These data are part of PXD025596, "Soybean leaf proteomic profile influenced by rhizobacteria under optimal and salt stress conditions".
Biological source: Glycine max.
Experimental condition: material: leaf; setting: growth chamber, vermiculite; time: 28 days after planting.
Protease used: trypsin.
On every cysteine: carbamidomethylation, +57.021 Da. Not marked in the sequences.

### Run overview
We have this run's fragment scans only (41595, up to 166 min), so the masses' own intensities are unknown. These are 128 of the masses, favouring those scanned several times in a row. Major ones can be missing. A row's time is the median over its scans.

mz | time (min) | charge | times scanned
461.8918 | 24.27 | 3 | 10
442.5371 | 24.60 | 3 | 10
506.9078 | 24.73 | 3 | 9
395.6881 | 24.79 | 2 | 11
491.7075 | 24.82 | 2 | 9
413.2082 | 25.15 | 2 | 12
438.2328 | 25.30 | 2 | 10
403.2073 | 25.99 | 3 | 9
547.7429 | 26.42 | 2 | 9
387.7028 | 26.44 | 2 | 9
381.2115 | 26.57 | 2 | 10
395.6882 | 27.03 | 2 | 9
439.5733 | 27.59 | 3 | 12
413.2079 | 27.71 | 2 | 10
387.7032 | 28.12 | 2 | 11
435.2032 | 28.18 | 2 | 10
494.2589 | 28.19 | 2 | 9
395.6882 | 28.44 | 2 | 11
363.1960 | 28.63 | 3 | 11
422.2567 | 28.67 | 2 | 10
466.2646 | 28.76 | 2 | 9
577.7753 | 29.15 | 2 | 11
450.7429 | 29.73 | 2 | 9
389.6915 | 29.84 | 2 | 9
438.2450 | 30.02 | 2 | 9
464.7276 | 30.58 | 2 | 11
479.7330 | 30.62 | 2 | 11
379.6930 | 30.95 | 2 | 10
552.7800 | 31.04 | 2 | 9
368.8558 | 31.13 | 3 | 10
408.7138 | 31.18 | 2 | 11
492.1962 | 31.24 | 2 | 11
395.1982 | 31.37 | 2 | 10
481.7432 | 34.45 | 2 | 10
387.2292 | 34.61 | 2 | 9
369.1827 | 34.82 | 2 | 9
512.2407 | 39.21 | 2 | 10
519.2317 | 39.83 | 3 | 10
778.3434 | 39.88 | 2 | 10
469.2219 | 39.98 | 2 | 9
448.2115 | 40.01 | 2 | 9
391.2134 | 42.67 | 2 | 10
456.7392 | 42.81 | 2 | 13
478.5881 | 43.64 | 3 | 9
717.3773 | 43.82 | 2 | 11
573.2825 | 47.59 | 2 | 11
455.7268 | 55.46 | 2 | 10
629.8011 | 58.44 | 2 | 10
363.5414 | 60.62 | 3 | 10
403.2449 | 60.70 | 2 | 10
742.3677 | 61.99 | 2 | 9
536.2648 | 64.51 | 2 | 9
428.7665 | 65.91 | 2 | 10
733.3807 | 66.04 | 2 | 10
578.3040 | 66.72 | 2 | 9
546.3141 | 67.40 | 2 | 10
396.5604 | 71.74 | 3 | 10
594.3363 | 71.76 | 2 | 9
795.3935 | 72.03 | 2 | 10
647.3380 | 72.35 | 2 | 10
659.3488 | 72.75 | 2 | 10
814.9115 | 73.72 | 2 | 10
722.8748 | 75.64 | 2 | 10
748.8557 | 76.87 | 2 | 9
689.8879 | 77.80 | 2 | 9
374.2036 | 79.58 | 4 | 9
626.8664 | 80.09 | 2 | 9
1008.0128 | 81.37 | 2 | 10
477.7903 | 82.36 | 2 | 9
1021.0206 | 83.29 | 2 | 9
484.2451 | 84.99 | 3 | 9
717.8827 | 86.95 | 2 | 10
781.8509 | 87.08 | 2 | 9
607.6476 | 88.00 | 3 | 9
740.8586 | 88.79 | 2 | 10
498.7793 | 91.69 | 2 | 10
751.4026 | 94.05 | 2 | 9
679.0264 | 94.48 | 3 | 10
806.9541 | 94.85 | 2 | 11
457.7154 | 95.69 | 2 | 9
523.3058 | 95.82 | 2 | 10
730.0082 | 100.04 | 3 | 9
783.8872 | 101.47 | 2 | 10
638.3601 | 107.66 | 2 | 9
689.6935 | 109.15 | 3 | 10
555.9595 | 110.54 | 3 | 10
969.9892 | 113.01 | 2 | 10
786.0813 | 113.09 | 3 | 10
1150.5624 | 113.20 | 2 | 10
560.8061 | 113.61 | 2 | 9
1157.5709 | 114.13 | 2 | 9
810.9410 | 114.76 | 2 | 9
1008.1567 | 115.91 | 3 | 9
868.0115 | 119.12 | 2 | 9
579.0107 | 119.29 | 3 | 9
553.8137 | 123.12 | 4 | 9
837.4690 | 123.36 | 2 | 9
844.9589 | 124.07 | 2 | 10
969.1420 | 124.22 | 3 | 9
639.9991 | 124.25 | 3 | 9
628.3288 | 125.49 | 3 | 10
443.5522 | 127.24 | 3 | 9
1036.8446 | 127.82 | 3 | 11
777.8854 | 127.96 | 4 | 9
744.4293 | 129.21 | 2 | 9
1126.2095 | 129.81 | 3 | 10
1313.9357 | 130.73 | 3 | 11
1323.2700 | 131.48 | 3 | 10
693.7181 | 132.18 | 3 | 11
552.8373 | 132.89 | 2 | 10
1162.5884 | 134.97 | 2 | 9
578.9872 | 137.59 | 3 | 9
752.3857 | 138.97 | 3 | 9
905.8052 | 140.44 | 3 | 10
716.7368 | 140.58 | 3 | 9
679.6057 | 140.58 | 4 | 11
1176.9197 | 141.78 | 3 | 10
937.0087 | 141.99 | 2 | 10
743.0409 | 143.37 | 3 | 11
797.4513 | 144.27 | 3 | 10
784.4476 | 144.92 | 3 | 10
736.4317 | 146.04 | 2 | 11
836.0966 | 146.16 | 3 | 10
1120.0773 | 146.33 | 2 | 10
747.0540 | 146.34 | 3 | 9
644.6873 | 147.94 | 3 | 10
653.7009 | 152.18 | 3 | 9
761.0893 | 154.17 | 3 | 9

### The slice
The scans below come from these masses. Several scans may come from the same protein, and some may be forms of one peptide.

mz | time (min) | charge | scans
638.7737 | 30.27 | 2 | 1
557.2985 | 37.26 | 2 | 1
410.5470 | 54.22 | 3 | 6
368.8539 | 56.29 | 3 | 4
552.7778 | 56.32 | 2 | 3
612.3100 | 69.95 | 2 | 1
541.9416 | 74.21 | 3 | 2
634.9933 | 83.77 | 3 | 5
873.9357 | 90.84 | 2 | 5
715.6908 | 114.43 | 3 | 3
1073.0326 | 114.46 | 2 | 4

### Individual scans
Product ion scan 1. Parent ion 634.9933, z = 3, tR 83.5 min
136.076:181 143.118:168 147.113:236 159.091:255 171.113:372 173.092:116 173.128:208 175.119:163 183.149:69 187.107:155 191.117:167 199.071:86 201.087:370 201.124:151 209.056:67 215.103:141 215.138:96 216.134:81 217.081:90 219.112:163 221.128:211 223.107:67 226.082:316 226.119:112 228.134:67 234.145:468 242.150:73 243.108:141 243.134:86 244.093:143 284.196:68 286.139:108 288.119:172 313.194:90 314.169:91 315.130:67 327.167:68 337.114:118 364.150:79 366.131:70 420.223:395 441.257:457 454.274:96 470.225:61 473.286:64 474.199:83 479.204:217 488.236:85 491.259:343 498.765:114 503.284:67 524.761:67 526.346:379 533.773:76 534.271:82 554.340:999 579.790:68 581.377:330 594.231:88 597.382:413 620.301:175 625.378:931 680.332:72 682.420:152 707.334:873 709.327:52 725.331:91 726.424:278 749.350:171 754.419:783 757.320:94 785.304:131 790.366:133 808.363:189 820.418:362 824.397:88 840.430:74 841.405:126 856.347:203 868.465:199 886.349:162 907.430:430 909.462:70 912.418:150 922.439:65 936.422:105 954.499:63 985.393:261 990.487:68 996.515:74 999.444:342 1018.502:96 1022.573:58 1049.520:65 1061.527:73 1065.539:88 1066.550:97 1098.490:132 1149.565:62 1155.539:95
Candidates:
* RVGAGLAENQSLSEAWSK (high)
Source protein: Photosystem II CP47 reaction center protein (psbB, Q2PMQ9)
Explained peaks: b6 at 554.340; b7 at 625.378; y6 at 707.334; b8 at 754.419; y2 at 234.145; b5 at 441.257; a7 at 597.382; y3 at 420.223; a6 at 526.346; internal-GL at 171.113; internal-AE at 201.087; y7 at 820.418; y4 at 491.259; internal-EN-H2O at 226.082; a8 at 726.424; immonium W at 159.091; y1 at 147.113; b5++ at 221.128; internal-SL-CO at 173.128; b9 at 868.465; y5 at 620.301; internal-SEA at 288.119; internal-GL-CO at 143.118; internal-SL at 201.124; internal-EN at 244.093; internal-NQ at 243.108; internal-AE-CO at 173.092; b10++ at 498.765; b11-H2O M+1 at 1066.550; internal-LAE at 314.169; internal-SE at 217.081; b3 at 313.194; y16++ at 824.397; b11-H2O at 1065.539; internal-SE-H2O at 199.071; internal-SEAW at 474.199; b11-NH3++ M+1 at 534.271; y2-H2O at 216.134; b11-NH3++ at 533.773; b10 at 996.515; internal-AGL at 242.150; internal-AEN at 315.130; internal-VGA at 228.134; y10 at 1149.565

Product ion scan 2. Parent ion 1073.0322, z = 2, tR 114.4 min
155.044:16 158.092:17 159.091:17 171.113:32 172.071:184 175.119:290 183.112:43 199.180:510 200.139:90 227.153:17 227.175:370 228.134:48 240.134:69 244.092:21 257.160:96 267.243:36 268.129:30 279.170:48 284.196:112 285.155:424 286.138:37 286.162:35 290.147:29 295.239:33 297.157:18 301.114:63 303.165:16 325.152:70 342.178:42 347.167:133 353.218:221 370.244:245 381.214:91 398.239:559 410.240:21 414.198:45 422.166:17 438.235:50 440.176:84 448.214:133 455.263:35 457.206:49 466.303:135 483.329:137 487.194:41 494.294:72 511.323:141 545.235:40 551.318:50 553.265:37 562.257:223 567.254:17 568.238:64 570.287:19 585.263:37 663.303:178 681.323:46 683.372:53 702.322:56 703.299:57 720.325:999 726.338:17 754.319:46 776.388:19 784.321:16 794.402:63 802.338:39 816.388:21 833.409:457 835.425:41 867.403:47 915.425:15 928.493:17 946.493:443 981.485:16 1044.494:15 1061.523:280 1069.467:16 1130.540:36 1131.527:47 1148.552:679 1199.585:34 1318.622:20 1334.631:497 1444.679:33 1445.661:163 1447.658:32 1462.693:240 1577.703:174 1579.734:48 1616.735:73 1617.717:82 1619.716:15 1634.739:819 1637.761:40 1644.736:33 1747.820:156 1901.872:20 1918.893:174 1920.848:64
Candidates:
* IIGNIGDQWSDLLGTNTGDR (high)
Source protein: Acid phosphatase (LOC547669, A0A368UIN5)
Explained peaks: y7 at 720.325; y15 at 1634.739; y11 at 1148.552; b4 at 398.239; a2 at 199.180; y12 at 1334.631; y8 at 833.409; y9 at 946.493; internal-IGN at 285.155; b2 at 227.175; y1 at 175.119; y10 at 1061.523; a4 at 370.244; y13 at 1462.693; y5 at 562.257; internal-GN at 172.071; y6 at 663.303; y14 at 1577.703; y18 at 1918.893; y13-NH3 at 1445.661; y16 at 1747.820; b5 at 511.323; a5 at 483.329; y3 at 347.167; y4 at 448.214; b3 at 284.196; b4-NH3 at 381.214; internal-NI-CO at 200.139; y15-NH3 at 1617.717; y15-H2O at 1616.735; b5-NH3 at 494.294; b8-NH3 at 794.402; internal-GDQ at 301.114; y7-NH3 at 703.299; y7-H2O at 702.322; b7 at 683.372; b6-NH3 at 551.318; internal-NI at 228.134; y11-NH3 at 1131.527; internal-IGDQ at 414.198; internal-GNIG at 342.178; internal-GDQW at 487.194; y5-NH3 at 545.235; internal-IGD at 286.138; y11-H2O at 1130.540; y13-H2O at 1444.679; internal-IG at 171.113; y2 at 290.147; internal-DQ at 244.092; y8-NH3 at 816.388; y18-NH3 at 1901.872; immonium W at 159.091; y1-NH3 at 158.092; y10-NH3 at 1044.494

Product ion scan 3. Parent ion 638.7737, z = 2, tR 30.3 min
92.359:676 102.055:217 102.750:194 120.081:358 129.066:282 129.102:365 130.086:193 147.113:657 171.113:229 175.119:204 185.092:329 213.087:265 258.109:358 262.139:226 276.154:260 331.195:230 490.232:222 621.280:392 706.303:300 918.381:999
Candidates:
* AGETPDSESNNR (fairly high)
Source protein: acetyl-CoA carboxytransferase (accA-3, Q9LLQ9)
Explained peaks: y8 at 918.381; b3 at 258.109; y6 at 706.303; b2 at 129.066; y4 at 490.232; immonium E at 102.055; y1 at 175.119

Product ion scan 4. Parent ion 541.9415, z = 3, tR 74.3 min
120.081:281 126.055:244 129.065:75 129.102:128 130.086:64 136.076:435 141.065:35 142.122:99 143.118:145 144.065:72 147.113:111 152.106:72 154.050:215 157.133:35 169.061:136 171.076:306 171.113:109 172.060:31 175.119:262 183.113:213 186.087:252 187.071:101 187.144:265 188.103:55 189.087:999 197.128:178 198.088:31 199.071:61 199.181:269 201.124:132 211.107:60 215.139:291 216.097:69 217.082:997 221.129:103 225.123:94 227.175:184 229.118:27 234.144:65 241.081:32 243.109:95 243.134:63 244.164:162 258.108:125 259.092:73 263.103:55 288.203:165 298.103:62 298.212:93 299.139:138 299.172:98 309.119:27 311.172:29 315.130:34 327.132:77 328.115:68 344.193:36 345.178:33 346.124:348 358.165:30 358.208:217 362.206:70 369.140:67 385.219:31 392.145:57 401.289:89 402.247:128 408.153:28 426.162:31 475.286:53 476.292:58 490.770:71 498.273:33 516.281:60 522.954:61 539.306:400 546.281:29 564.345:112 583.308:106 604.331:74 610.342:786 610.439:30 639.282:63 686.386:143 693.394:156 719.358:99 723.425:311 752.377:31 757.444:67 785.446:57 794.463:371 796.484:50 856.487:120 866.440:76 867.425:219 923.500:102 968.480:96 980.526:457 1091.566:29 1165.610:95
Candidates:
* SEELGQGEAIAHNLR (high)
Source protein: acetyl-CoA carboxytransferase (accA-3, Q9LLQ9)
Explained peaks: a2 at 189.087; b2 at 217.082; y5 at 610.342; y9 at 980.526; y4 at 539.306; y7 at 794.463; b3 at 346.124; y6 at 723.425; y1 at 175.119; internal-GQ at 186.087; y2 at 288.203; internal-LG-CO at 143.118; internal-GE-H2O at 169.061; y3 at 402.247; internal-GEA at 258.108; internal-LG at 171.113; y11++ at 583.308; y8 at 923.500; internal-GE at 187.071; internal-LGQ at 299.172; internal-GQG at 243.109; y11 at 1165.610; internal-EL-H2O at 225.123; internal-EE at 259.092; y9++ at 490.770; b3-H2O at 328.115; internal-EL at 243.134; b2-H2O at 199.071; internal-QGE at 315.130; internal-EE-H2O at 241.081; y3-NH3 at 385.219; y10-NH3 at 1091.566; y10-NH3++ at 546.281
Probably mixed in: LTFDEIQSK/2 at m/z 540.78, with y1 at 147.113; b2 at 215.139; y2 at 234.144; b3 at 362.206; y4 at 475.286; y5 at 604.331; b6 at 719.358

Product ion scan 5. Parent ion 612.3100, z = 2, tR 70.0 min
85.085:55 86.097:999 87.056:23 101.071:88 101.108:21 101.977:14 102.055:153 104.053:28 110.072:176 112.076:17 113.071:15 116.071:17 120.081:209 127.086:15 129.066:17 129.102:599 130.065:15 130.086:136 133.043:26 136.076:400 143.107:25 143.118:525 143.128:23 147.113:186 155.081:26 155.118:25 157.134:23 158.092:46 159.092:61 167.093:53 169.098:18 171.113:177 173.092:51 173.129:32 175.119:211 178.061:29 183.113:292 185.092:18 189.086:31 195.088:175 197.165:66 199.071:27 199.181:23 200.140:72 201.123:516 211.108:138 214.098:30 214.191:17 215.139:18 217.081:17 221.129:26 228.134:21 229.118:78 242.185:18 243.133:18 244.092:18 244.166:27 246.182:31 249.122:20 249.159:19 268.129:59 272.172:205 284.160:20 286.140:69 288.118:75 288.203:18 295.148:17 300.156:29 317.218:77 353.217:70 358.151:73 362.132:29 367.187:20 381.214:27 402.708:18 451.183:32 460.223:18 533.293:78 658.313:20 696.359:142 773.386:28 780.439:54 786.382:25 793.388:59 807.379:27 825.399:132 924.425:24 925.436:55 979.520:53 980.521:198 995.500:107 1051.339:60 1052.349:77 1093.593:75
Candidates:
* EVGLEYSEAVK (high)
Source protein: acetyl-CoA carboxytransferase (accA-3, Q9LLQ9)
Explained peaks: immonium L/I at 86.097; y1-H2O at 129.102; internal-GL-CO at 143.118; a2 at 201.123; immonium Y at 136.076; y1 at 147.113; internal-GL at 171.113; a1 at 102.055; y6 at 696.359; b2-H2O at 211.108; y1-NH3 at 130.086; y7 at 825.399; y9 at 995.500; b2 at 229.118; y5 at 533.293; y3 at 317.218; internal-SEA at 288.118; b3 at 286.140; b3-H2O at 268.129; internal-YSEA at 451.183; y2 at 246.182; internal-SE-CO at 189.086; internal-GLE at 300.156; b4-H2O at 381.214; internal-SE-H2O at 199.071; immonium K at 101.108; internal-LE-CO at 215.139; internal-LE at 243.133; internal-SE at 217.081

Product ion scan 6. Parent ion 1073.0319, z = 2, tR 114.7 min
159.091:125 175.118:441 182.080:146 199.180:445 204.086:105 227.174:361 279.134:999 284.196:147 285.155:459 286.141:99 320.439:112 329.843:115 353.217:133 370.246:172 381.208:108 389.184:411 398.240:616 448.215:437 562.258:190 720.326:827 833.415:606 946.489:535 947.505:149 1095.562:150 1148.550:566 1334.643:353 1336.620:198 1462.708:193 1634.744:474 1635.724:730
The same precursor as scan 2 and at about the same time. The peaks in common include scan 2's y5, y7, y8, y9, y11, y12, y13 and y15.
Candidates:
* IIGNIGDQWSDLLGTNTGDR (high)
Source protein: Acid phosphatase (LOC547669, A0A368UIN5)
Explained peaks: y7 at 720.326; b4 at 398.240; y8 at 833.415; y11 at 1148.550; y9 at 946.489; y15 at 1634.744; internal-IGN at 285.155; a2 at 199.180; y1 at 175.118; y4 at 448.215; b2 at 227.174; y12 at 1334.643; y13 at 1462.708; y5 at 562.258; a4 at 370.246; b3 at 284.196; immonium W at 159.091; b4-NH3 at 381.208; internal-IGD at 286.141

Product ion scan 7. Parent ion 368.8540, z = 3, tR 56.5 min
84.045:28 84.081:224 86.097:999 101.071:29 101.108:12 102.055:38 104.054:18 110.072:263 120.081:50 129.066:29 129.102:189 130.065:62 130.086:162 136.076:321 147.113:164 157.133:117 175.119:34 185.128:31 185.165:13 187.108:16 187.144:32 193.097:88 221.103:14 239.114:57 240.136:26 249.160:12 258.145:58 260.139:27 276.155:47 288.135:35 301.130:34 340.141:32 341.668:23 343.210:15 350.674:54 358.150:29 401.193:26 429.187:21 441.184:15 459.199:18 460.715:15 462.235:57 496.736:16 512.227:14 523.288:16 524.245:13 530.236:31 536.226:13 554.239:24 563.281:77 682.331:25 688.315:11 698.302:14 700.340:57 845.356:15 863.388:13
Candidates:
* LAGYHTWEK (high)
Source protein: Acid phosphatase (LOC547669, A0A368UIN5)
Explained peaks: immonium L/I at 86.097; immonium Y at 136.076; immonium H at 110.072; immonium K-NH3 at 84.081; y1-H2O at 129.102; y1 at 147.113; y1-NH3 at 130.086; a2 at 157.133; y4 at 563.281; y2-H2O at 258.145; y5 at 700.340; internal-HT at 239.114; y3 at 462.235; y5++ at 350.674; y2 at 276.155; immonium E at 102.055; internal-TW at 288.135; internal-YH at 301.130; b2 at 185.128; internal-GYH at 358.150; internal-AG at 129.066; internal-AG-CO at 101.071; immonium E-H2O at 84.045; internal-TW-CO at 260.139; y5-H2O at 682.331; internal-HTWE at 554.239; y5-H2O++ at 341.668; internal-AGYH at 429.187; internal-GYHT at 459.199; y7++ at 460.715; internal-HT-H2O at 221.103; immonium K at 101.108

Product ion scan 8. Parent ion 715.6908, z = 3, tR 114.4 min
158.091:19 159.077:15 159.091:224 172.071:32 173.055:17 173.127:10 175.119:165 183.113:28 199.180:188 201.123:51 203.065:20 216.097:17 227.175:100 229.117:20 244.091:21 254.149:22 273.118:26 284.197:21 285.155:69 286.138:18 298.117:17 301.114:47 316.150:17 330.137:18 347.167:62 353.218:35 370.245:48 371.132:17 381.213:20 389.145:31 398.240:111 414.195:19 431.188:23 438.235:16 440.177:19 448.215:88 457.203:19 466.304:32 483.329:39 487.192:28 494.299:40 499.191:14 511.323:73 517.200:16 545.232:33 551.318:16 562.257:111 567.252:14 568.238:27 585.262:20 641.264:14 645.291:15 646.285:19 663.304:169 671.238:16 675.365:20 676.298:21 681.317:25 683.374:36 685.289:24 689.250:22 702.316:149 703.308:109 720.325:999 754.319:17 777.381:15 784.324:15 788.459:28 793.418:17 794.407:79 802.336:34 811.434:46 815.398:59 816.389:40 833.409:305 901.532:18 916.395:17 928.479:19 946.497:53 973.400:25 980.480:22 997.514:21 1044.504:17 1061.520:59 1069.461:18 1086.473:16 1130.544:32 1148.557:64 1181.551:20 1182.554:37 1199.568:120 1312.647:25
Same neutral mass as scan 2, in a different charge state and at about the same time. Recurring here: scan 2's y4, y5, y6, y7, y8, y9, y10 and y11.
Candidates:
* IIGNIGDQWSDLLGTNTGDR (high)
Source protein: Acid phosphatase (LOC547669, A0A368UIN5)
Explained peaks: y7 at 720.325; y8 at 833.409; immonium W at 159.091; a2 at 199.180; y6 at 663.304; y1 at 175.119; y7-H2O at 702.316; b11 at 1199.568; b4 at 398.240; y5 at 562.257; b2 at 227.175; y4 at 448.215; b8-NH3 at 794.407; b5 at 511.323; internal-IGN at 285.155; y11 at 1148.557; y3 at 347.167; y8-H2O at 815.398; y10 at 1061.520; y9 at 946.497; internal-DL-CO at 201.123; a4 at 370.245; internal-GDQ at 301.114; b8 at 811.434; b5-NH3 at 494.299; y8-NH3 at 816.389; a5 at 483.329; b7 at 683.374; y5-NH3 at 545.232; y11-H2O at 1130.544; internal-GN at 172.071; internal-WSD at 389.145; internal-GDQW at 487.192; y2-NH3 at 273.118; b12 at 1312.647; y4-NH3 at 431.188; b9-NH3 at 980.480; internal-DQ at 244.091; b9 at 997.514; b3 at 284.197; internal-SD at 203.065; internal-DL at 229.117; b4-NH3 at 381.213; b11-H2O at 1181.551; y1-NH3 at 158.091; internal-IGDQ at 414.195; y6-NH3 at 646.285; y9-H2O at 928.479; internal-IGD at 286.138; y3-NH3 at 330.137; b8-H2O at 793.418; internal-SDL at 316.150; y10-NH3 at 1044.504; y4-NH3++ at 216.097; internal-WSD-H2O at 371.132; internal-GD at 173.055; internal-DQWS at 517.200; b6-NH3 at 551.318; y6-H2O at 645.291; internal-GT at 159.077

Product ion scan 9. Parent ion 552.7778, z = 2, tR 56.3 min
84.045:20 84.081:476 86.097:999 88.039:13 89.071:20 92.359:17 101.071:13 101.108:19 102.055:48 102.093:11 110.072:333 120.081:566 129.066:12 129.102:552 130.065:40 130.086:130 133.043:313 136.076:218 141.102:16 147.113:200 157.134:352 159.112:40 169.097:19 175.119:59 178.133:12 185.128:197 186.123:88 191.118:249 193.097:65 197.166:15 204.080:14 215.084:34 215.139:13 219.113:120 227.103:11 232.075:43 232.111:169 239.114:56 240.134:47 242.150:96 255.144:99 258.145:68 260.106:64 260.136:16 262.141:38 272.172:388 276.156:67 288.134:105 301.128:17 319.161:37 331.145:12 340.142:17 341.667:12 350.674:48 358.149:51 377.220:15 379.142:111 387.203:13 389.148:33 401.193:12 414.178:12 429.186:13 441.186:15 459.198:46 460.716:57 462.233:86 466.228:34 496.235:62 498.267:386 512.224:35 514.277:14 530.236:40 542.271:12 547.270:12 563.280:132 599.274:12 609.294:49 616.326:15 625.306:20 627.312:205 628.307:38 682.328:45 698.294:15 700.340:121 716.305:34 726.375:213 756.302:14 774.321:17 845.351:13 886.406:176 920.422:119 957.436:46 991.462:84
Same neutral mass as scan 7, in a different charge state and at about the same time. The peaks in common include that scan's b2, y1, y2, y3, y4, y5, y5++ and y7++.
Candidates:
* LAGYHTWEK (high)
Source protein: Acid phosphatase (LOC547669, A0A368UIN5)
Explained peaks: immonium L/I at 86.097; y1-H2O at 129.102; immonium K-NH3 at 84.081; a2 at 157.134; immonium H at 110.072; immonium Y at 136.076; y1 at 147.113; b2 at 185.128; y4 at 563.280; y1-NH3 at 130.086; y5 at 700.340; y7 at 920.422; b3 at 242.150; y3 at 462.233; y8 at 991.462; y2-H2O at 258.145; y2 at 276.156; y8++ at 496.235; y7++ at 460.716; internal-GYH at 358.149; immonium E at 102.055; y5++ at 350.674; internal-GYHT at 459.198; y5-H2O at 682.328; immonium E-H2O at 84.045; b6-H2O at 625.306; immonium K at 101.108; a5 at 514.277; internal-AGYH at 429.186; b4-H2O at 387.203; y5-H2O++ at 341.667; b5 at 542.271

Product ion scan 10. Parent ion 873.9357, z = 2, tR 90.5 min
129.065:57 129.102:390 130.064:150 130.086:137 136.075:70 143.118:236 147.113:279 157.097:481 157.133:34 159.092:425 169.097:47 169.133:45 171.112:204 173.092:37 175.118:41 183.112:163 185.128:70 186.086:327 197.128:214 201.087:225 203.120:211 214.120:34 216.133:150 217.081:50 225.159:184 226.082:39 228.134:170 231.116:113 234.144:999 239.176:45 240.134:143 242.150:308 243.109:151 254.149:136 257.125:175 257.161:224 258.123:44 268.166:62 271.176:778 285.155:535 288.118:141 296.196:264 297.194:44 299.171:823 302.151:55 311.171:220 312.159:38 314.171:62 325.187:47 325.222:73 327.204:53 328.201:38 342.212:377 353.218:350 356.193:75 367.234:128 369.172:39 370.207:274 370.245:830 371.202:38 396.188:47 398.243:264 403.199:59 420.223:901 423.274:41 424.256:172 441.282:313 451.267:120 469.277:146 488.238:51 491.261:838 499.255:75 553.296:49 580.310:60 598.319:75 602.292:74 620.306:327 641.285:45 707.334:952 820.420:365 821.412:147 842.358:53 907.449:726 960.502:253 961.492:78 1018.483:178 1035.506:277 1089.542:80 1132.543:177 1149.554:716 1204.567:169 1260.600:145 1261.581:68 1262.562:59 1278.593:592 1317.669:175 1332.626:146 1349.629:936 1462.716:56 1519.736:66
Compared with scan 1, the neutral mass is about 156.10 Da lighter. Shared peaks include that scan's y1, y2, y3, y4, y5, y6, y7 and y10. Shifted by that mass: scan 1's b3 to 157.097 (b2 here), b5 to 285.155 (b4 here), b6 to 398.243 (b5 here), b7 to 469.277 (b6 here), b8 to 598.319 (b7 here).
Candidates:
* VGAGLAENQSLSEAWSK (high)
Source protein: Photosystem II CP47 reaction center protein (psbB, Q2PMQ9)
Explained peaks: y2 at 234.144; y6 at 707.334; y12 at 1349.629; y3 at 420.223; y4 at 491.261; a5 at 370.245; internal-GAGL at 299.171; y8 at 907.449; y10 at 1149.554; y11 at 1278.593; b4 at 285.155; b2 at 157.097; immonium W at 159.092; a2 at 129.102; y7 at 820.420; internal-GAG at 186.086; y5 at 620.306; a6 at 441.282; internal-AGL at 242.150; y1 at 147.113; y9 at 1035.506; b5 at 398.243; internal-GL-CO at 143.118; internal-AE at 201.087; a4 at 257.161; internal-GL at 171.112; y9-NH3 at 1018.483; b3 at 228.134; internal-NQ at 243.109; y2-H2O at 216.133; b6 at 469.277; internal-SEA at 288.118; y1-NH3 at 130.086; b6-H2O at 451.267; b7 at 598.319; y5-H2O at 602.292; internal-LA at 185.128; y14 at 1519.736; internal-LAE at 314.171; b7-H2O at 580.310; y3-NH3 at 403.199; internal-GA at 129.065; y13 at 1462.716; internal-SE at 217.081; internal-AW at 258.123; internal-AE-CO at 173.092; internal-LA-CO at 157.133

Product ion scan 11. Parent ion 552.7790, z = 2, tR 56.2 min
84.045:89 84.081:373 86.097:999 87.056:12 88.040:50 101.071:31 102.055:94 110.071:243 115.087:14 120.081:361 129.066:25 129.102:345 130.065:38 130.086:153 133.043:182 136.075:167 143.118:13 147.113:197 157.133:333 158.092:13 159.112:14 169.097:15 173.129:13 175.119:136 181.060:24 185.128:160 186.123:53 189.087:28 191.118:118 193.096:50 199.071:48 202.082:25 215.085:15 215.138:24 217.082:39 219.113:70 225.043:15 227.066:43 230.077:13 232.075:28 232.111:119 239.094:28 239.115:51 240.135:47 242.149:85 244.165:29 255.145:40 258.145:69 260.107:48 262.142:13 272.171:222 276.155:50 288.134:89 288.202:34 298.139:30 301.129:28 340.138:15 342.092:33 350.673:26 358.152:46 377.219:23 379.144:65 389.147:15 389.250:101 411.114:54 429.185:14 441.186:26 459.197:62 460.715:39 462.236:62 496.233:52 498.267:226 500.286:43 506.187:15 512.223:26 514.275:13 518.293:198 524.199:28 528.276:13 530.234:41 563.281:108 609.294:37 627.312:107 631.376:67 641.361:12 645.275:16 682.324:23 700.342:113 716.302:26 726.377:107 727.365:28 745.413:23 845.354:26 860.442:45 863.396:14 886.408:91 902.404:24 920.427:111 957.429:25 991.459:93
The same precursor as scan 9 and at about the same time. Shared peaks include scan 9's y3, y4, y5, y5++, y7, y7++, y8 and y8++.
Candidates:
* LAGYHTWEK (high)
Source protein: Acid phosphatase (LOC547669, A0A368UIN5)
Explained peaks: immonium L/I at 86.097; immonium K-NH3 at 84.081; y1-H2O at 129.102; a2 at 157.133; immonium H at 110.071; y1 at 147.113; immonium Y at 136.075; b2 at 185.128; y1-NH3 at 130.086; y5 at 700.342; y7 at 920.427; y4 at 563.281; immonium E at 102.055; y8 at 991.459; immonium E-H2O at 84.045; b3 at 242.149; y2-H2O at 258.145; internal-GYHT at 459.197; y3 at 462.236; y8++ at 496.233; y2 at 276.155; internal-GYH at 358.152; y7++ at 460.715; y5++ at 350.673; y7-H2O at 902.404; y5-H2O at 682.324; internal-AGYH at 429.185; y6 at 863.396
Probably mixed in: EDDNIETIR/2 at m/z 552.76, with y1 at 175.119; y2 at 288.202; y3 at 389.250; y4 at 518.293; y5 at 631.376; y6 at 745.413; y7 at 860.442

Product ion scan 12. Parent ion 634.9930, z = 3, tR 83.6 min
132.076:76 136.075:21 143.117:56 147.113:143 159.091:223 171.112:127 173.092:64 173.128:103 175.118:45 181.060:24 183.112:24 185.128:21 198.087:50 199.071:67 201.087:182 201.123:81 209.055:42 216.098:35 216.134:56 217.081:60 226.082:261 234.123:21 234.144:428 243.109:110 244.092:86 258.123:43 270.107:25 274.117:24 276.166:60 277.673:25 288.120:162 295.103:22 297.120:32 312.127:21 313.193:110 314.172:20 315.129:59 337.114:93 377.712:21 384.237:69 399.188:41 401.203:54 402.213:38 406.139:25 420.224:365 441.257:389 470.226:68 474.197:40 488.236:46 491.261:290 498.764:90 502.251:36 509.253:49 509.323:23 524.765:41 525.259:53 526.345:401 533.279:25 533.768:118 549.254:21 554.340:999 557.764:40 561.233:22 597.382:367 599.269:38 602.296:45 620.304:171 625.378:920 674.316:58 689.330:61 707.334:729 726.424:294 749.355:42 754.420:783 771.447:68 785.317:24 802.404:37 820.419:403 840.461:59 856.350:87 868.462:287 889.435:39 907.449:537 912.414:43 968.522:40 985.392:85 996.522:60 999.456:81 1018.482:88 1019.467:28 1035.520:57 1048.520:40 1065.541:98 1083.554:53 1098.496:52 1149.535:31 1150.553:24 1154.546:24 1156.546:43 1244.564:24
Same precursor as scan 1 and at about the same time. Shared peaks include scan 1's b10++, y1, y2, y3, y4, y5, y6 and y7.
Candidates:
* RVGAGLAENQSLSEAWSK (high)
Source protein: Photosystem II CP47 reaction center protein (psbB, Q2PMQ9)
Explained peaks: b6 at 554.340; b7 at 625.378; b8 at 754.420; y6 at 707.334; y8 at 907.449; y2 at 234.144; y7 at 820.419; a6 at 526.345; b5 at 441.257; a7 at 597.382; y3 at 420.224; a8 at 726.424; y4 at 491.261; b9 at 868.462; internal-EN-H2O at 226.082; immonium W at 159.091; internal-AE at 201.087; y5 at 620.304; internal-SEA at 288.120; y1 at 147.113; internal-GL at 171.112; b11-NH3++ at 533.768; internal-NQ at 243.109; internal-SL-CO at 173.128; b11-H2O at 1065.541; b10++ at 498.764; y9-NH3 at 1018.482; internal-EN at 244.092; internal-SL at 201.123; b4 at 384.237; internal-SE-H2O at 199.071; internal-AE-CO at 173.092; y6-H2O at 689.330; b10 at 996.522; internal-SE at 217.081; internal-AEN at 315.129; internal-GL-CO at 143.117; y2-H2O at 216.134; internal-LSEA at 401.203; b11 at 1083.554; internal-QS-H2O at 198.087; y9-H2O++ at 509.253; y5-H2O at 602.296; internal-AW at 258.123; a10 at 968.522; internal-SEAW at 474.197; y8-H2O at 889.435; y3-H2O at 402.213; y7-H2O at 802.404; internal-QS at 216.098; internal-AEN-H2O at 297.120; internal-SEA-H2O at 270.107; b11-H2O++ at 533.279; b6++ at 277.673; internal-WS at 274.117; internal-SL-H2O at 183.112; b8++ at 377.712; internal-LA at 185.128; internal-LAE at 314.172

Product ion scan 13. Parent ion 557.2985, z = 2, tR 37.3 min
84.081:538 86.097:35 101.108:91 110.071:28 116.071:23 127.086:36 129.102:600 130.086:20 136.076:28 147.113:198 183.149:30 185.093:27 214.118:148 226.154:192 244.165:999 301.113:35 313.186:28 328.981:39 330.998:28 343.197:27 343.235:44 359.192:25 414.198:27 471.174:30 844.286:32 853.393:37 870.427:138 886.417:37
Candidates:
* KVDNALNDPK (high)
Source protein: acetyl-CoA carboxytransferase (accA-3, Q9LLQ9)
Explained peaks: y2 at 244.165; y1-H2O at 129.102; immonium K-NH3 at 84.081; y1 at 147.113; y2-H2O at 226.154; b8 at 870.427; a1 at 101.108; y8 at 886.417; internal-DNA at 301.113; immonium L/I at 86.097; b3 at 343.197; internal-DNAL at 414.198; y3 at 359.192; y1-NH3 at 130.086

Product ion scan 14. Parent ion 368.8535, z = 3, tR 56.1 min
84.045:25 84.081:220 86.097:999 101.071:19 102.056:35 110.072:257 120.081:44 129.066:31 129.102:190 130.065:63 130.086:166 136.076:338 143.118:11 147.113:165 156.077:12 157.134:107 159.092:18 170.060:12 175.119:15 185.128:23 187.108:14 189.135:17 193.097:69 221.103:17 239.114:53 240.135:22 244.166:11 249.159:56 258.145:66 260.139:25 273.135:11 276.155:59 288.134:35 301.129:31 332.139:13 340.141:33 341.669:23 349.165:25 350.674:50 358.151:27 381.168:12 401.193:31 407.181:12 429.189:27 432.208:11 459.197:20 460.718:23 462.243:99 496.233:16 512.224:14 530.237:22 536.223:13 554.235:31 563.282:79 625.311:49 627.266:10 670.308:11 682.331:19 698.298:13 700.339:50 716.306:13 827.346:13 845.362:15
The same precursor as scan 7 and at about the same time. The peaks in common include scan 7's b2, y1, y2, y3, y4, y5, y5++ and y7++.
Candidates:
* LAGYHTWEK (high)
Source protein: Acid phosphatase (LOC547669, A0A368UIN5)
Explained peaks: immonium L/I at 86.097; immonium Y at 136.076; immonium H at 110.072; immonium K-NH3 at 84.081; y1-H2O at 129.102; y1-NH3 at 130.086; y1 at 147.113; a2 at 157.134; y3 at 462.243; y4 at 563.282; y2-H2O at 258.145; y2 at 276.155; internal-HT at 239.114; y5++ at 350.674; y5 at 700.339; b6-H2O at 625.311; immonium E at 102.056; internal-TW at 288.134; internal-YH at 301.129; internal-AG at 129.066; internal-HTWE at 554.235; internal-GYH at 358.151; internal-AGYH at 429.189; internal-TW-CO at 260.139; immonium E-H2O at 84.045; y5-H2O++ at 341.669; b2 at 185.128; y7++ at 460.718; internal-GYHT at 459.197; internal-AG-CO at 101.071; y5-H2O at 682.331; immonium W at 159.092; internal-HT-H2O at 221.103; y8++ at 496.233; y4-H2O++ at 273.135; y6++ at 432.208

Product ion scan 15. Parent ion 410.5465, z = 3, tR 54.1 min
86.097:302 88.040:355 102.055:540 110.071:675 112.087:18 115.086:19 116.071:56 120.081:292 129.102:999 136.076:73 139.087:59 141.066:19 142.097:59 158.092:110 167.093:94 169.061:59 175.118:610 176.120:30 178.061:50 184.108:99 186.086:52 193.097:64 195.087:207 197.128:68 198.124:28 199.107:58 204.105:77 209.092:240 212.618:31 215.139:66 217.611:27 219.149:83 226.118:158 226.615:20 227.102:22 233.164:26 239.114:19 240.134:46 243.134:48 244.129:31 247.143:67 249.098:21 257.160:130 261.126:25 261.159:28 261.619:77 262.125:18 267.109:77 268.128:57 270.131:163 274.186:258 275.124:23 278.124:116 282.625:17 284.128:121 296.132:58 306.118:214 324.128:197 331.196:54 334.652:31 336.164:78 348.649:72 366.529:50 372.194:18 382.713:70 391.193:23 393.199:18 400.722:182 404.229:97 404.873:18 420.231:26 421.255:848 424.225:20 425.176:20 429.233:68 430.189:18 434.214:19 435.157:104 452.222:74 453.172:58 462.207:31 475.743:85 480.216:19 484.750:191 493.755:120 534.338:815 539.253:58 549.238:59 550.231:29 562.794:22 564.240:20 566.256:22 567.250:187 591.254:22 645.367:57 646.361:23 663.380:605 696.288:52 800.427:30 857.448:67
Candidates:
* DKEGHELFVR (high)
Source protein: Photosystem II CP47 reaction center protein (psbB, Q2PMQ9)
Explained peaks: y3 at 421.255; y4 at 534.338; immonium H at 110.071; y1 at 175.118; y5 at 663.380; immonium E at 102.055; a1 at 88.040; immonium L/I at 86.097; immonium F at 120.081; y2 at 274.186; internal-EGH-H2O at 306.118; internal-GH at 195.087; internal-EGH at 324.128; y8-H2O++ at 484.750; b5 at 567.250; y6++ at 400.722; b2-H2O at 226.118; y2-NH3 at 257.160; b5++ at 284.128; y8++ at 493.755; y1-NH3 at 158.092; y3-NH3 at 404.229; internal-GH-CO at 167.093; internal-FV-CO at 219.149; internal-HE at 267.109; internal-KEGH at 452.222; b6++ at 348.649; y7++ at 429.233; internal-FV at 247.143; internal-EL-CO at 215.139; b5-H2O at 549.238; a5 at 539.253; internal-EGHE at 453.172; y5-H2O at 645.367; b6 at 696.288; internal-EL at 243.134; b2 at 244.129; y1 M+1 at 176.120; internal-LF at 261.159; internal-LF-CO at 233.164; y7-H2O++ at 420.231; b5-H2O++ at 275.124; b2-NH3 at 227.102; internal-HE-H2O at 249.098; internal-HE-CO at 239.114; parent-NH3+++ at 404.873; b4 at 430.189; immonium R-NH3 at 112.087

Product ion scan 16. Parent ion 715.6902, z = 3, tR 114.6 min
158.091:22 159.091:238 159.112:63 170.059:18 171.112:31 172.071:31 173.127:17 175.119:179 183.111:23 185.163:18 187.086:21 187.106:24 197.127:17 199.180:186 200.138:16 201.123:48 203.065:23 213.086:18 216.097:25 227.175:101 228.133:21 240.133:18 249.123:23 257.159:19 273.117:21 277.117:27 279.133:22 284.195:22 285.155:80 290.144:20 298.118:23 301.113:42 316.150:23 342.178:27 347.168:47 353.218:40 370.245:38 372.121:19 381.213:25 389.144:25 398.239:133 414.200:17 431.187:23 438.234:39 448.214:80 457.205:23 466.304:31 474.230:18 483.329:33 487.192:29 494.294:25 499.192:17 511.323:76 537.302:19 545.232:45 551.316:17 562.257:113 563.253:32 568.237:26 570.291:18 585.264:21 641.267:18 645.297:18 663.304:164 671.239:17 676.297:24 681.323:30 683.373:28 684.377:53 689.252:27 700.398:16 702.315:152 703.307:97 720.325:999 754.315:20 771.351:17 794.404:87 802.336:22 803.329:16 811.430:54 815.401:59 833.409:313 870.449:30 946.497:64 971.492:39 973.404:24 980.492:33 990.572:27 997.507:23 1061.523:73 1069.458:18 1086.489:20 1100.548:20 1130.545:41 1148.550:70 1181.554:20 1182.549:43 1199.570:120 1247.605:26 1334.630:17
The same neutral mass as scan 6, at another charge and at about the same time. Shared peaks include scan 6's y1, y4, y5, y7, y8, y9, y11 and y12.
Candidates:
* IIGNIGDQWSDLLGTNTGDR (high)
Source protein: Acid phosphatase (LOC547669, A0A368UIN5)
Explained peaks: y7 at 720.325; y8 at 833.409; immonium W at 159.091; a2 at 199.180; y1 at 175.119; y6 at 663.304; y7-H2O at 702.315; b4 at 398.239; b11 at 1199.570; y5 at 562.257; b2 at 227.175; b8-NH3 at 794.404; internal-IGN at 285.155; y4 at 448.214; b5 at 511.323; y10 at 1061.523; y11 at 1148.550; y9 at 946.497; y8-H2O at 815.401; b8 at 811.430; y3 at 347.168; y5-NH3 at 545.232; b11-NH3 at 1182.549; internal-GDQ at 301.113; y11-H2O at 1130.545; a4 at 370.245; a5 at 483.329; internal-GN at 172.071; internal-IG at 171.112; internal-GDQW at 487.192; b7 at 683.373; internal-GNIG at 342.178; y4-NH3++ at 216.097; internal-WSD at 389.144; b4-NH3 at 381.213; b5-NH3 at 494.294; b9 at 997.507; y4-NH3 at 431.187; internal-SDL at 316.150; internal-SD at 203.065; y1-NH3 at 158.091; b3 at 284.195; internal-NI at 228.133; y2-NH3 at 273.117; b11-H2O at 1181.554; y2 at 290.144; y6-H2O at 645.297; internal-IGDQ at 414.200; b6-NH3 at 551.316; y12 at 1334.630; internal-NI-CO at 200.138

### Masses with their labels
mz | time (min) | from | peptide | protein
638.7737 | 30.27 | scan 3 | AGETPDSESNNR | accA-3
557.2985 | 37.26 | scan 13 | KVDNALNDPK | accA-3
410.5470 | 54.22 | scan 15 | DKEGHELFVR | psbB
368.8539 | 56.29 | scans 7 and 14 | LAGYHTWEK | Acid phosphatase (A0A368UIN5)
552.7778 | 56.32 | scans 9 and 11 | LAGYHTWEK | Acid phosphatase (A0A368UIN5)
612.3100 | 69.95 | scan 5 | EVGLEYSEAVK | accA-3
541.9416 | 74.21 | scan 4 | SEELGQGEAIAHNLR | accA-3
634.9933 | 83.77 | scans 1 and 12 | RVGAGLAENQSLSEAWSK | psbB
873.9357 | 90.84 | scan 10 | VGAGLAENQSLSEAWSK | psbB
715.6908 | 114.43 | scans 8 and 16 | IIGNIGDQWSDLLGTNTGDR | Acid phosphatase (A0A368UIN5)
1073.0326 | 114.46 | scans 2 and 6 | IIGNIGDQWSDLLGTNTGDR | Acid phosphatase (A0A368UIN5)

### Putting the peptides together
- Scans 1, 10, 12 and 15: 3 peptides of Photosystem II CP47 reaction center protein (psbB, Q2PMQ9). These scans cover residues 287-304 and 348-357 of its 508 residues.
- Scans 2, 6, 7, 8, 9, 11, 14 and 16: 2 peptides of Acid phosphatase (LOC547669, A0A368UIN5). These scans cover residues 200-208 and 240-259 of its 271 residues.
- Scans 3, 4, 5 and 13: 4 peptides of acetyl-CoA carboxytransferase (accA-3, Q9LLQ9). These scans cover residues 254-268, 466-476, 564-573 and 649-660 of its 690 residues.